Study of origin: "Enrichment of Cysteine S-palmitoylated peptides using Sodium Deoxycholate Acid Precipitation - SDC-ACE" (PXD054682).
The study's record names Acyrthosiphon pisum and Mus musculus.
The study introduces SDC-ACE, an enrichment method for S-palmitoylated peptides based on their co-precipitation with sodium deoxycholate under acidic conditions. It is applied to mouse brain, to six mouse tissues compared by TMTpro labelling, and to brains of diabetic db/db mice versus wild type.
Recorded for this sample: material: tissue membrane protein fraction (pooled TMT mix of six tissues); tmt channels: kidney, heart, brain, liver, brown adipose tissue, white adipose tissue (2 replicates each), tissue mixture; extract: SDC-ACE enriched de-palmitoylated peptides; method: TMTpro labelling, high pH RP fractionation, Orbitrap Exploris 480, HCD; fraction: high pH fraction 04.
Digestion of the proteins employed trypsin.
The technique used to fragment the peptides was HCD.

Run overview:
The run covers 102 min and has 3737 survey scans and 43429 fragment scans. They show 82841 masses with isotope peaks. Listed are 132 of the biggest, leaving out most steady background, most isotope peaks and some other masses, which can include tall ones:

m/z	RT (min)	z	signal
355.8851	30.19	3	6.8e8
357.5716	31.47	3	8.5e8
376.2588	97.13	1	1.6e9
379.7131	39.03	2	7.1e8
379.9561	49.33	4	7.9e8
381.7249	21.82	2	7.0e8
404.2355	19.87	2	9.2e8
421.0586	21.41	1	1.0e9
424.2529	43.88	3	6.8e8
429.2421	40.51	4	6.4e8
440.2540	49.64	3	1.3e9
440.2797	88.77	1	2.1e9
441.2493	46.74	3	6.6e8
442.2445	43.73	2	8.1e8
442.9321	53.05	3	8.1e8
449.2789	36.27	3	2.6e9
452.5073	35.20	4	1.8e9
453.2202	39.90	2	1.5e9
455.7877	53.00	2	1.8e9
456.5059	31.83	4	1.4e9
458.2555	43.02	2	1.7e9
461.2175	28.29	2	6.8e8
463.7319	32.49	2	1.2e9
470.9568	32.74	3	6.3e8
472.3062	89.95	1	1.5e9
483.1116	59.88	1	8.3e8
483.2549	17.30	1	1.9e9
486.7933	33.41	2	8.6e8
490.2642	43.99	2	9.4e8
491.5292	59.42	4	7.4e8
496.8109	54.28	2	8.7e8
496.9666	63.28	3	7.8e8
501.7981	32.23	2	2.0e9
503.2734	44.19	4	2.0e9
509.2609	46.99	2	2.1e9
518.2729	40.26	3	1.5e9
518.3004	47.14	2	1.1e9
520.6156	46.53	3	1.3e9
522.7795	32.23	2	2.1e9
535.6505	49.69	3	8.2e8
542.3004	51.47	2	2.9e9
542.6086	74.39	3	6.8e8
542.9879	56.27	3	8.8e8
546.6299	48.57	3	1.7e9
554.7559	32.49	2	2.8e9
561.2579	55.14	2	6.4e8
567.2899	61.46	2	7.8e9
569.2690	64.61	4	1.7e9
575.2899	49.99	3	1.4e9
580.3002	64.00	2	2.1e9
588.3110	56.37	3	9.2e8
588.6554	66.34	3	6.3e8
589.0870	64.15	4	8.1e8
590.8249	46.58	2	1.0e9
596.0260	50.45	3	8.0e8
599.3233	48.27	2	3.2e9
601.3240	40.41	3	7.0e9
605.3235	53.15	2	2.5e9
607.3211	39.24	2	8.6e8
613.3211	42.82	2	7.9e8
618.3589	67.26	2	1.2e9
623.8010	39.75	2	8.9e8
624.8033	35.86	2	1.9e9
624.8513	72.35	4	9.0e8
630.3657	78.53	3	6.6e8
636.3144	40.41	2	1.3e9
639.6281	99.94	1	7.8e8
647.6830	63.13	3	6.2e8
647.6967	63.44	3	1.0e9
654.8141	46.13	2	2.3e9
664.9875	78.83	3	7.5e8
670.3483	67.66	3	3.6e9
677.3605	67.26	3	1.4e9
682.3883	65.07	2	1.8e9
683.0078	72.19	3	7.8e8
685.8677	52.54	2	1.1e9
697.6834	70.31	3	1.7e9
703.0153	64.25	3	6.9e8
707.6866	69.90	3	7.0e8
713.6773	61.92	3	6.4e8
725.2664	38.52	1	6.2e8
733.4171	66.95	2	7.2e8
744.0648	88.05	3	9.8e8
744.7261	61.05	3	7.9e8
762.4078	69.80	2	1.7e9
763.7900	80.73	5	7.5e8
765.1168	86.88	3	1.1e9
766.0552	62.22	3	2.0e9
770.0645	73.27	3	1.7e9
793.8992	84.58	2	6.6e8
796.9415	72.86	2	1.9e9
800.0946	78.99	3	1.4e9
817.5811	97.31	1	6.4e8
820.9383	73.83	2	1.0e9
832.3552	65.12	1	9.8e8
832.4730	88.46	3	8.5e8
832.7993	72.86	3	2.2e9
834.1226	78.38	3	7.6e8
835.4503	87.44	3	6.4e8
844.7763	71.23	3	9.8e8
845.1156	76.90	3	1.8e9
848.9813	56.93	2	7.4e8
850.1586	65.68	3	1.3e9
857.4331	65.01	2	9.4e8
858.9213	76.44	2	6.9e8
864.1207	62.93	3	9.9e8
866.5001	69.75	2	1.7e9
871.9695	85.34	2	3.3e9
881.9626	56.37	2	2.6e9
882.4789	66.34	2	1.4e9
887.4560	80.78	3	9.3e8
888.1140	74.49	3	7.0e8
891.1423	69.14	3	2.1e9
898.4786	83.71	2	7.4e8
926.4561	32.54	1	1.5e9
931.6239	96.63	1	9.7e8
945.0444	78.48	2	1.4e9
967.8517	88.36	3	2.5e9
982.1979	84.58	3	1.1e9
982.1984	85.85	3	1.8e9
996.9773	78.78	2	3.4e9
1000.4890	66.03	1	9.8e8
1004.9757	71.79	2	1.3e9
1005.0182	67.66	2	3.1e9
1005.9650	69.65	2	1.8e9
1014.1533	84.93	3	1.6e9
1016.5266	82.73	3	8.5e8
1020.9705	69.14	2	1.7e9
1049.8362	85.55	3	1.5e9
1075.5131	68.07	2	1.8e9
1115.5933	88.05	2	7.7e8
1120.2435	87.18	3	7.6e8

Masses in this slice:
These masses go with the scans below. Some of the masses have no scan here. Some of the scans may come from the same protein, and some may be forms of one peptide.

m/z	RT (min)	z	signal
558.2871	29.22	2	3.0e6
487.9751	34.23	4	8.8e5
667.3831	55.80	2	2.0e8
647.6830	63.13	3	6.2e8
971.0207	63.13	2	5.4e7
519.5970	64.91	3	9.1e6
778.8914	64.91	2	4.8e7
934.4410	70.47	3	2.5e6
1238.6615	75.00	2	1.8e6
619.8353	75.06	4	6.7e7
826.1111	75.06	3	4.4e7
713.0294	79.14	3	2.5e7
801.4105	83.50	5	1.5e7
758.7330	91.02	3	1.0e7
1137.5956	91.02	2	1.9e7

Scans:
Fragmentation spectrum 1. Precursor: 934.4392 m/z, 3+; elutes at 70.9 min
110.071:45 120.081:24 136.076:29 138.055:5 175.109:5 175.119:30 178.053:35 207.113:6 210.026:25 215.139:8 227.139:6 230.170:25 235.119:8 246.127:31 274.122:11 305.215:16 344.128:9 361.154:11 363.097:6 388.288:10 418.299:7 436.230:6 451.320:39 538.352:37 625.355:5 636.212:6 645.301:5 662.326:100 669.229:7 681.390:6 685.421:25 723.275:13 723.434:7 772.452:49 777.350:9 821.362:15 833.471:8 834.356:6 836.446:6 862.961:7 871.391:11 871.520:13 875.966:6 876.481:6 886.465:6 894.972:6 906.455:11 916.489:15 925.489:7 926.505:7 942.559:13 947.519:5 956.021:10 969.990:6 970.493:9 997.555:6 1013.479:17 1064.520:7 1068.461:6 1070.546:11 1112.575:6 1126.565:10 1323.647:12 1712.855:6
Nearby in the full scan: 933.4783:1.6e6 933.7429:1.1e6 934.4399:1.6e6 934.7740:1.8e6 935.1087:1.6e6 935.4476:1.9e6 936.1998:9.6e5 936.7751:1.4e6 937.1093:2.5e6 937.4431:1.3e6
Candidates:
1. C(+57.02)LSC(+57.02)DLNPERC(+57.02)QYYAVSFSK(+304.21) [very strong, 99%]
Source protein: Dipeptidyl peptidase 4 (Dpp4, P28843)
Fragment assignments:
772.45 y4
451.32 y1
538.35 y2
246.13 a2
136.08 imm. Y
685.42 y3
120.08 imm. F
305.22 cleaved tag
871.52 y5
942.56 y6
274.12 b2
361.15 b3
970.49 y13 2+ isotope
363.10 int. SC(+57.02)D
969.99 y13 2+
834.36 int. PERC(+57.02)QY
636.21 b5

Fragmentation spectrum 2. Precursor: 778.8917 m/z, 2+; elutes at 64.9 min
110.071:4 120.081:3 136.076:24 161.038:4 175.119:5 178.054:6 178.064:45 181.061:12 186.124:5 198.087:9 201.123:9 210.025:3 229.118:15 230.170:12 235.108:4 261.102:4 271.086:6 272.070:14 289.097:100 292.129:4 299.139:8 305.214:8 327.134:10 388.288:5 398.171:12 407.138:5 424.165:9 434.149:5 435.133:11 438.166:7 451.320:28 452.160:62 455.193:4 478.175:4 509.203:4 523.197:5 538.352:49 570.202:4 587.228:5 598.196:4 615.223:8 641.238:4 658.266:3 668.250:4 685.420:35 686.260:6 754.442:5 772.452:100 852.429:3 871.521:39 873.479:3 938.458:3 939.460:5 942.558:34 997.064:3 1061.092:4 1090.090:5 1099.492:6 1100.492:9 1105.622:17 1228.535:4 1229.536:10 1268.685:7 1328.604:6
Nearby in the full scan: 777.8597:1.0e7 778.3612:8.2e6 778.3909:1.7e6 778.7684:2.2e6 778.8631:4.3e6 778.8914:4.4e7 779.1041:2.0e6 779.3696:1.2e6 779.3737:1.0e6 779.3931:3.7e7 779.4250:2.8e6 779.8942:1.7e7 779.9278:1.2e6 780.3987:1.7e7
Compared with scan 1, the neutral mass is about 1244.53 Da lighter. The peaks in common include scan 1's y1, y2, y3, y4, y5 and y6.
Candidates:
1. C(+57.02)QYYAVSFSK(+304.21) [very strong, 99%]
Source protein: Dipeptidyl peptidase 4 (Dpp4, P28843)
Fragment assignments:
289.10 b2
772.45 y4
452.16 b3
538.35 y2
871.52 y5
685.42 y3
942.56 y6
451.32 y1
136.08 imm. Y
1105.62 y7
272.07 b2-NH3
398.17 int. YYA
435.13 b3-NH3
327.13 int. YY
424.17 a3
615.22 b4
305.21 cleaved tag
299.14 int. YY-CO
1268.69 y8
271.09 b2-H2O
686.26 b5
587.23 a4
754.44 y4-H2O
434.15 b3-H2O
235.11 int. YA
455.19 int. QYY
668.25 b5-H2O
292.13 int. QY
598.20 b4-NH3
261.10 a2
658.27 a5
120.08 imm. F

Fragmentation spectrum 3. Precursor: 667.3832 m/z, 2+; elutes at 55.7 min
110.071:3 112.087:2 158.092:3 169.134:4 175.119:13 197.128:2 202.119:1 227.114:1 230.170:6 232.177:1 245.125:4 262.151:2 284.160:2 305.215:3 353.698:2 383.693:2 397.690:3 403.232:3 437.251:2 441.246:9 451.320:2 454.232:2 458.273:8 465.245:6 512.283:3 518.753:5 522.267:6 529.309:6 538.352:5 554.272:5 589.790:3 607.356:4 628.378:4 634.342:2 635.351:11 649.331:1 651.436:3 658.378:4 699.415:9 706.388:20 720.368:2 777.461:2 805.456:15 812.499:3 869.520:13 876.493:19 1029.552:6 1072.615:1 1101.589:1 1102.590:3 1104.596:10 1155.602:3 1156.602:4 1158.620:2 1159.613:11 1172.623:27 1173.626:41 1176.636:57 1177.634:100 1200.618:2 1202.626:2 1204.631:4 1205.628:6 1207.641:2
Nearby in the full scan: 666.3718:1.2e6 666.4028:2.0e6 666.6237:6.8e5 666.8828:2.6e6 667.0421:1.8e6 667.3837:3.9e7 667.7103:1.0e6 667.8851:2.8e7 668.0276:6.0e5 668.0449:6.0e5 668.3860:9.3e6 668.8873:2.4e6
Candidates:
1. (+304.21)-C(+57.02)GIAVAPVSR [very strong, 99%]
Source protein: Dipeptidyl peptidase 4 (Dpp4, P28843)
Fragment assignments:
706.39 b4
876.49 b6
805.46 b5
869.52 y9
175.12 y1
635.35 b3
441.25 y4-NH3
699.42 y7
458.27 y4
529.31 y5
522.27 b2
465.25 b1
607.36 a3
658.38 precursor-H2O 2+
628.38 y6
245.13 y2-NH3
305.22 cleaved tag
512.28 y5-NH3
812.50 y8
158.09 y1-NH3
437.25 a1
262.15 y2
112.09 imm. R-NH3
284.16 int. PVS
777.46 a5
1072.62 b8

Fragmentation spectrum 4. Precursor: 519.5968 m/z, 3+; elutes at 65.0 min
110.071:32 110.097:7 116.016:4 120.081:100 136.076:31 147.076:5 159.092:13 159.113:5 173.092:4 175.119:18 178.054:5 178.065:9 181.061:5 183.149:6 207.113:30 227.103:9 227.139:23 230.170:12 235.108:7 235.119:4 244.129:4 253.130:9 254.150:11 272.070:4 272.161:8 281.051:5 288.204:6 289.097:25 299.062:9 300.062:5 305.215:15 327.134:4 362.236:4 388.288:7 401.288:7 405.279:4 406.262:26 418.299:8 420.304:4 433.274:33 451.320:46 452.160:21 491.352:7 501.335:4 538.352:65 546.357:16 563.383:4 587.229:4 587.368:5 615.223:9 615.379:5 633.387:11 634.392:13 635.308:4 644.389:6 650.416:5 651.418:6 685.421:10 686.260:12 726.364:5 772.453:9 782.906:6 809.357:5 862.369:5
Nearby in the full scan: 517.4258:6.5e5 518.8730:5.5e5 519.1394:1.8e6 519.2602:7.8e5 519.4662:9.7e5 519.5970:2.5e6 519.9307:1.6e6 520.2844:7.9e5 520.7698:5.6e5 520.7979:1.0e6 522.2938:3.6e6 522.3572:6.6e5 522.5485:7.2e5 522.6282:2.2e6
The same neutral mass as scan 2, at another charge and at about the same time. Recurring here: that scan's b2, b3, b4, b5, y1, y2, y3 and y4.
Candidates:
1. C(+57.02)QYYAVSFSK(+304.21) [very strong, 99%]
Source protein: Dipeptidyl peptidase 4 (Dpp4, P28843)
Fragment assignments:
120.08 imm. F
538.35 y2
451.32 y1
136.08 imm. Y
207.11 int. YA-CO
289.10 b2
452.16 b3
305.22 cleaved tag
686.26 b5
685.42 y3
615.22 b4
772.45 y4
235.11 int. YA
587.23 a4
272.07 b2-NH3
327.13 int. YY

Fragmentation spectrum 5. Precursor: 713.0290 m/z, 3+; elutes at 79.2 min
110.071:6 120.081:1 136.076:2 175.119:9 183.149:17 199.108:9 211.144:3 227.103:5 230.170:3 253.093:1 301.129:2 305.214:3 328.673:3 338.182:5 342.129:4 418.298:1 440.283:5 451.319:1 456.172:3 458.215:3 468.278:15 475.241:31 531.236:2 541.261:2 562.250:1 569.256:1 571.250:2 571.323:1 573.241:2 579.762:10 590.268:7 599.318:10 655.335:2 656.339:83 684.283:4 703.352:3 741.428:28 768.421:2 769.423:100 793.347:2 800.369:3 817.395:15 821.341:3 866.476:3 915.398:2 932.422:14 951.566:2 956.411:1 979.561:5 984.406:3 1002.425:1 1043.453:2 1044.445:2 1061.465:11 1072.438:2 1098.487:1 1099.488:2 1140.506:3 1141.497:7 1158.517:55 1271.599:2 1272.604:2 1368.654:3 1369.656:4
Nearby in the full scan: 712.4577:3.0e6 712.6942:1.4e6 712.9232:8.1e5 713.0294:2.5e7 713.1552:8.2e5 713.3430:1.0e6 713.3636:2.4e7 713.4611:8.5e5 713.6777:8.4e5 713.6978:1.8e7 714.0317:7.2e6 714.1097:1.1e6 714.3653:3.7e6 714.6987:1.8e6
Candidates:
1. (+304.21)-YMGLPIPEDNLDHYR [very strong, 99%]
Source protein: Dipeptidyl peptidase 4 (Dpp4, P28843)
Fragment assignments:
769.42 b4
656.34 b3
1158.52 y9
475.24 y3
741.43 a4
183.15 int. LP-CO
468.28 b1
817.40 y6
932.42 y7
1061.47 y8
579.76 y9 2+
599.32 b2
175.12 y1
199.11 int. PE-CO
590.27 y4
1141.50 y9-NH3
110.07 imm. H
227.10 int. PE
979.56 b6
338.18 y2
440.28 a1
342.13 int. PED
1369.66 y11 isotope
684.28 int. PEDNLD
703.35 y5
1140.51 y9-H2O
305.21 cleaved tag
458.22 y3-NH3
1368.65 y11
866.48 b5
211.14 int. LP
456.17 int. PEDN
800.37 y6-NH3
951.57 a6
1044.45 y8-NH3
1272.60 y10 isotope
1271.60 y10
915.40 y7-NH3
571.25 y9-NH3 2+
1043.45 y8-H2O
136.08 imm. Y
301.13 int. HY
573.24 y4-NH3
531.24 y8 2+
569.26 int. PEDNL
571.32 a2
253.09 int. DH

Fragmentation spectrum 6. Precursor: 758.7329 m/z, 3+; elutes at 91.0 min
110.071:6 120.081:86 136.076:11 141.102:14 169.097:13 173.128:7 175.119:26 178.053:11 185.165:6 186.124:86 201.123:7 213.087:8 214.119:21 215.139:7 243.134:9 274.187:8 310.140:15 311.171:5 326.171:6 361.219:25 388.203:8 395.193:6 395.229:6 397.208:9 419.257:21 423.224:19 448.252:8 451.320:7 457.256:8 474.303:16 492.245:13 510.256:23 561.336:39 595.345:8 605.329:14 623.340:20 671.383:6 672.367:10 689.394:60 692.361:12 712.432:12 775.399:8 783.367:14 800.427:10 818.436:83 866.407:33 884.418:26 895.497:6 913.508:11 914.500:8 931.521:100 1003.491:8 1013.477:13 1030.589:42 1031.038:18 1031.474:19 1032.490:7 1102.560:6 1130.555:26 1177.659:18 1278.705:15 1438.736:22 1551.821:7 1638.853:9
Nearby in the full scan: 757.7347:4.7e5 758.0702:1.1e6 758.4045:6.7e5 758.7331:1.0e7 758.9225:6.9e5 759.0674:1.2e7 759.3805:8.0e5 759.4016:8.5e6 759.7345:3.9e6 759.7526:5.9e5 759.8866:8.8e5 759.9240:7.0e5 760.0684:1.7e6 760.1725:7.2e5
Candidates:
1. NVPPDLSIC(+57.02)TFVLEQSLSVR [very strong, 99%]
Source protein: Ryanodine receptor 2 (Ryr2, E9Q401)
Fragment assignments:
931.52 y8
186.12 a2
120.08 imm. F
818.44 y7
689.39 y6
1030.59 y9
561.34 y5
175.12 y1
361.22 y3
510.26 int. PPDLS
1438.74 y12
214.12 b2
623.34 int. PPDLSI
423.22 int. PPDL
1177.66 y10
1031.04 y18 2+
474.30 y4
310.14 int. PPD
1278.71 y11
913.51 y8-H2O
800.43 y7-H2O
672.37 y6-NH3
243.13 int. LE
1638.85 y14
213.09 int. PD
914.50 y8-NH3
274.19 y2
457.26 y8-H2O 2+
215.14 int. LE-CO
201.12 int. LS
173.13 int. LS-CO
1551.82 y13
671.38 y6-H2O
326.17 int. PDL
311.17 b3

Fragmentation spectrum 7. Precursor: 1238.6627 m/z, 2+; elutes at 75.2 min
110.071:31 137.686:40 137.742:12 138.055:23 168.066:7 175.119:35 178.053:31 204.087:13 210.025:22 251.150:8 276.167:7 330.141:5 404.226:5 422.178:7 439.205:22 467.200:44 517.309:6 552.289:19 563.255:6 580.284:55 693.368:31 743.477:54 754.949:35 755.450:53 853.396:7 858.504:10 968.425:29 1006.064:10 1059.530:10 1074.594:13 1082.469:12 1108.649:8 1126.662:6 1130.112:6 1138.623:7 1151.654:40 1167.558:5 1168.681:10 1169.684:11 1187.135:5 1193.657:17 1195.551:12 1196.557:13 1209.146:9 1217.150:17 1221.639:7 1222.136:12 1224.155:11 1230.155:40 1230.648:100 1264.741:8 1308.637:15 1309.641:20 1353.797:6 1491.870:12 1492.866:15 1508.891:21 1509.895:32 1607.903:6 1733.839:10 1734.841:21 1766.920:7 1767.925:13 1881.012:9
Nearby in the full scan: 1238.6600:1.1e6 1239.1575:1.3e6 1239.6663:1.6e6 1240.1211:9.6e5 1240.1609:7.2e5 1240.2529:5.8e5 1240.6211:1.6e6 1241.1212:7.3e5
Candidates:
1. SNQHLIC(+57.02)DNLLPGRDLLLQTR [very strong, 99%]
Source protein: Ryanodine receptor 2 (Ryr2, E9Q401)
Fragment assignments:
1230.65 precursor-NH3 2+ isotope
580.28 b5
743.48 y6
755.45 y13 2+ isotope
467.20 b4
1151.65 y10-NH3
1230.16 precursor-NH3 2+
754.95 y13 2+
175.12 y1
1509.90 y13 isotope
693.37 b6
110.07 imm. H
968.43 b8
439.21 a4
1508.89 y13
1309.64 b11 isotope
552.29 a5
1308.64 b11
1492.87 y13-NH3 isotope
1196.56 b10 isotope
1767.93 y15-NH3 isotope
1082.47 b9
1195.55 b10
1491.87 y13-NH3
1169.68 y10 isotope
858.50 y7
1168.68 y10
1733.84 b15
251.15 int. HL
1264.74 y11-NH3
1766.92 y15-NH3
853.40 b7
276.17 y2
517.31 y4
563.26 b5-NH3
404.23 y3
330.14 b3
1167.56 a10

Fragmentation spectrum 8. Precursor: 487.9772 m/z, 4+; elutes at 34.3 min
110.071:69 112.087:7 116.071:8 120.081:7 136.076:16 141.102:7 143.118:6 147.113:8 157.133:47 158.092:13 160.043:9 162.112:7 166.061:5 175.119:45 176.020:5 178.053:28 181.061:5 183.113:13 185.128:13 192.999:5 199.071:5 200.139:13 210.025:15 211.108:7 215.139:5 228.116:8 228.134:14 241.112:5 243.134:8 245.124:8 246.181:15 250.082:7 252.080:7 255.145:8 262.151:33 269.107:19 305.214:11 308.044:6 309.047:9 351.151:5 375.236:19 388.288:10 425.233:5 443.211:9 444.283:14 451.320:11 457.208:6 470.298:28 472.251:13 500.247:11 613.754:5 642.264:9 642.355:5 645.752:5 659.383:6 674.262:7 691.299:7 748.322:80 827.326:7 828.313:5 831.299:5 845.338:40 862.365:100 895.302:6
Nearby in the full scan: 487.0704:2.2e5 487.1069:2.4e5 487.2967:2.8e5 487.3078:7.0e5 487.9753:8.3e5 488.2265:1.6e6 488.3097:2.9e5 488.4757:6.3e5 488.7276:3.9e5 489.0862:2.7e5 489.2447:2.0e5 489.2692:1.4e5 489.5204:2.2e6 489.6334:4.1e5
Candidates:
1. AIMHHEGHM(+15.99)DDGLNLSR [moderate, 70%]
2. AIM(+15.99)HHEGHMDDGLNLSR [very weak, 5%]
Too few site-determining ions to place the modification firmly.
Source protein: Ryanodine receptor 2 (Ryr2, E9Q401), if the peptide is right
Fragment assignments, assuming the first:
110.07 imm. H
157.13 a2
175.12 y1
262.15 y2
375.24 y3
472.25 y4-NH3
185.13 b2
158.09 y1-NH3
245.12 y2-NH3
674.26 b12 2+
112.09 imm. R-NH3
659.38 y6
457.21 b8 2+
642.36 y6-NH3
645.75 b11 2+

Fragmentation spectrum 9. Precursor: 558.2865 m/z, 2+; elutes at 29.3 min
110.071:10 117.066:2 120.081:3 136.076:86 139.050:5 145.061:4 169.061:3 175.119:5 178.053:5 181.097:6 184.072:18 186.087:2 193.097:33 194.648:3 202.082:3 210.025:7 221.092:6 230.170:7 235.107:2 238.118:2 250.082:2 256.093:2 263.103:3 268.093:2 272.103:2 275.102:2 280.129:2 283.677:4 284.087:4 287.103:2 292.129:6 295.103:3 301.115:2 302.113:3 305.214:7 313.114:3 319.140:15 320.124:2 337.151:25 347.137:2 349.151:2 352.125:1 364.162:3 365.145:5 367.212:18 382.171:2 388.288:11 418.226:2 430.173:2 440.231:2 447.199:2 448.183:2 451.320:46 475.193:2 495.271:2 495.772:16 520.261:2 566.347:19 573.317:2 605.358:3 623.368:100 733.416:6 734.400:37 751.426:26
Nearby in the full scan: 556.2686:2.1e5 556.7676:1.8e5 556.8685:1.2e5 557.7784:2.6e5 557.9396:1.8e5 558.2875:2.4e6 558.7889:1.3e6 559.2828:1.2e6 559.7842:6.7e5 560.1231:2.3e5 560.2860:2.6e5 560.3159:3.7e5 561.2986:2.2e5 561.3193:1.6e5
Candidates:
1. GSGYQGDK(+304.21) [very strong, 99%]
Source protein: Dipeptidyl peptidase 4 (Dpp4, P28843)
Fragment assignments:
623.37 y3
136.08 imm. Y
451.32 y1
734.40 y4-NH3
193.10 int. GY-CO
751.43 y4
337.15 a4
566.35 y2
367.21 y4-H2O 2+
184.07 b3-H2O
305.21 cleaved tag
221.09 int. GY
733.42 y4-H2O
292.13 int. YQ
365.15 b4
145.06 b2
202.08 b3
605.36 y3-H2O
347.14 b4-H2O
349.15 int. GYQ
186.09 int. QG
301.12 int. QGD
117.07 a2
475.19 b5-H2O

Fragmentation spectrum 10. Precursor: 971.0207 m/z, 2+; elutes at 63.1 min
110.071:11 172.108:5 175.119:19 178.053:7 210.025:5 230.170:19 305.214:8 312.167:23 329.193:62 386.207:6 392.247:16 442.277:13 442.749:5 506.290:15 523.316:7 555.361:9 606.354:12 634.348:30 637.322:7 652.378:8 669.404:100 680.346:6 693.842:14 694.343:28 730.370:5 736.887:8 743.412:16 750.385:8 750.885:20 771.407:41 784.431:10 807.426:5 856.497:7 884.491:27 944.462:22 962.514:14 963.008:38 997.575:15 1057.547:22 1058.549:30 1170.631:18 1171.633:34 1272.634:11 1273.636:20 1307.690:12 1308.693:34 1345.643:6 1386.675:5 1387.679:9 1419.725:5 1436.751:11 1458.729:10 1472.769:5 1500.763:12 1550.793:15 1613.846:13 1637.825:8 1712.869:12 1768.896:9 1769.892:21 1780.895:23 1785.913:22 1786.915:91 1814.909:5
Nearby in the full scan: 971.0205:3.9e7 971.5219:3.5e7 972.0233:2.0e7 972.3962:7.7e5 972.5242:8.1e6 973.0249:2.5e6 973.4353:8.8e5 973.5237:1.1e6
Candidates:
1. (+304.21)-SNQHLIC(+57.02)DNLLPGR [very strong, 99%]
Source protein: Ryanodine receptor 2 (Ryr2, E9Q401)
Fragment assignments:
669.40 y6
329.19 y3
771.41 b4
634.35 b3
884.49 b5
312.17 y3-NH3
1057.55 y9
944.46 y8
175.12 y1
1170.63 y10
743.41 a4
392.25 b1
997.58 b6
506.29 b2
962.51 precursor-NH3 2+
693.84 b9 2+
442.28 y4
1307.69 y11
606.35 a3
1272.63 b8
110.07 imm. H
784.43 y7
555.36 y5
305.21 cleaved tag
750.39 b10 2+
652.38 y6-NH3
856.50 a5
1386.68 b9

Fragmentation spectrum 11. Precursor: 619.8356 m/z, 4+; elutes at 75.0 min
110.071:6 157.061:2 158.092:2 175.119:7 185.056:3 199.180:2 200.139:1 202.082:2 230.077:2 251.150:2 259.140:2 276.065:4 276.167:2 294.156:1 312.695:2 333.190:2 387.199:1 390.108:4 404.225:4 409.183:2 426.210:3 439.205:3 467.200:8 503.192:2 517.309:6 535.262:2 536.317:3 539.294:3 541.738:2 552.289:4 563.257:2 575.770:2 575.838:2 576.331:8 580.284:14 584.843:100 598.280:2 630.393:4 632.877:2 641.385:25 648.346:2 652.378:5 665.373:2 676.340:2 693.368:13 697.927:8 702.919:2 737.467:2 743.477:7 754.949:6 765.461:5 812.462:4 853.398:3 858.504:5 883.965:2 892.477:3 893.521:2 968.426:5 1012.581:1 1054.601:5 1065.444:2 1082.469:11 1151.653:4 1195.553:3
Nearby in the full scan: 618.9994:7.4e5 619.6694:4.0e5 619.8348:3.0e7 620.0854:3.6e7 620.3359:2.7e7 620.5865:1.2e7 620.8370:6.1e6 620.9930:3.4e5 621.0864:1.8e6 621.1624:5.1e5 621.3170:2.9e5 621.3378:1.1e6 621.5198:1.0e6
Same neutral mass as scan 7, at another charge and at about the same time. Recurring here: that scan's b10, y1, y2, y3, y4, y6, y7 and y13 2+.
Candidates:
1. SNQHLIC(+57.02)DNLLPGRDLLLQTR [very strong, 99%]
Source protein: Ryanodine receptor 2 (Ryr2, E9Q401)
Fragment assignments:
584.84 y10 2+
641.39 y11 2+
580.28 b5
693.37 b6
1082.47 b9
697.93 y12 2+
467.20 b4
576.33 y10-NH3 2+
175.12 y1
743.48 y6
517.31 y4
754.95 y13 2+
110.07 imm. H
858.50 y7
652.38 int. PGRDLL
968.43 b8
1054.60 y9-NH3
390.11 int. C(+57.02)DN
1151.65 y10-NH3
404.23 y3
812.46 y14 2+
276.07 int. C(+57.02)D
552.29 a5
630.39 y5
1195.55 b10
892.48 y15 2+
439.21 a4
185.06 b2-NH3
536.32 y9 2+
853.40 b7
426.21 int. PGRD
539.29 int. PGRDL
202.08 b2
259.14 y2-NH3
598.28 b10 2+
563.26 b5-NH3
676.34 b6-NH3
158.09 y1-NH3
632.88 y11-NH3 2+
575.84 y10-H2O 2+
230.08 int. DN
276.17 y2
503.19 int. IC(+57.02)DN
1065.44 b9-NH3
541.74 b9 2+
883.97 y15-NH3 2+
251.15 int. HL
665.37 a6
387.20 y3-NH3

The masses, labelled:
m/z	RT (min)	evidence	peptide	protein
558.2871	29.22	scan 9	GSGYQGDK(+304.21)	Dpp4
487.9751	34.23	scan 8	AIMHHEGHM(+15.99)DDGLNLSR (uncertain)	Ryr2, if the peptide is right
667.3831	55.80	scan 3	(+304.21)-C(+57.02)GIAVAPVSR	Dpp4
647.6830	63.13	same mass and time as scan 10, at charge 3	(+304.21)-SNQHLIC(+57.02)DNLLPGR	Ryr2
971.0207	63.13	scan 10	(+304.21)-SNQHLIC(+57.02)DNLLPGR	Ryr2
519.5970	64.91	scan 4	C(+57.02)QYYAVSFSK(+304.21)	Dpp4
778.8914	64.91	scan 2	C(+57.02)QYYAVSFSK(+304.21)	Dpp4
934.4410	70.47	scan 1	C(+57.02)LSC(+57.02)DLNPERC(+57.02)QYYAVSFSK(+304.21)	Dpp4
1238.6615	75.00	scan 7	SNQHLIC(+57.02)DNLLPGRDLLLQTR	Ryr2
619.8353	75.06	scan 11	SNQHLIC(+57.02)DNLLPGRDLLLQTR	Ryr2
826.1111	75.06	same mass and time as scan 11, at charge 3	SNQHLIC(+57.02)DNLLPGRDLLLQTR	Ryr2
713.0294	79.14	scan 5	(+304.21)-YMGLPIPEDNLDHYR	Dpp4
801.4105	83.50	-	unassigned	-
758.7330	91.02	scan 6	NVPPDLSIC(+57.02)TFVLEQSLSVR	Ryr2
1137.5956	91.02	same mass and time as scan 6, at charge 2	NVPPDLSIC(+57.02)TFVLEQSLSVR	Ryr2

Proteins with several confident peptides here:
- Scans 1, 2, 3, 4, 5 and 9: 5 peptides of Dipeptidyl peptidase 4 (Dpp4, P28843). These scans cover residues 438-457, 576-583, 643-652 and 664-678 of its 760 residues.
- Scans 6, 7, 10 and 11: 3 peptides of Ryanodine receptor 2 (Ryr2, E9Q401). These scans cover residues 57-76 and 627-647 of its 4966 residues. Scan 8 may belong here too.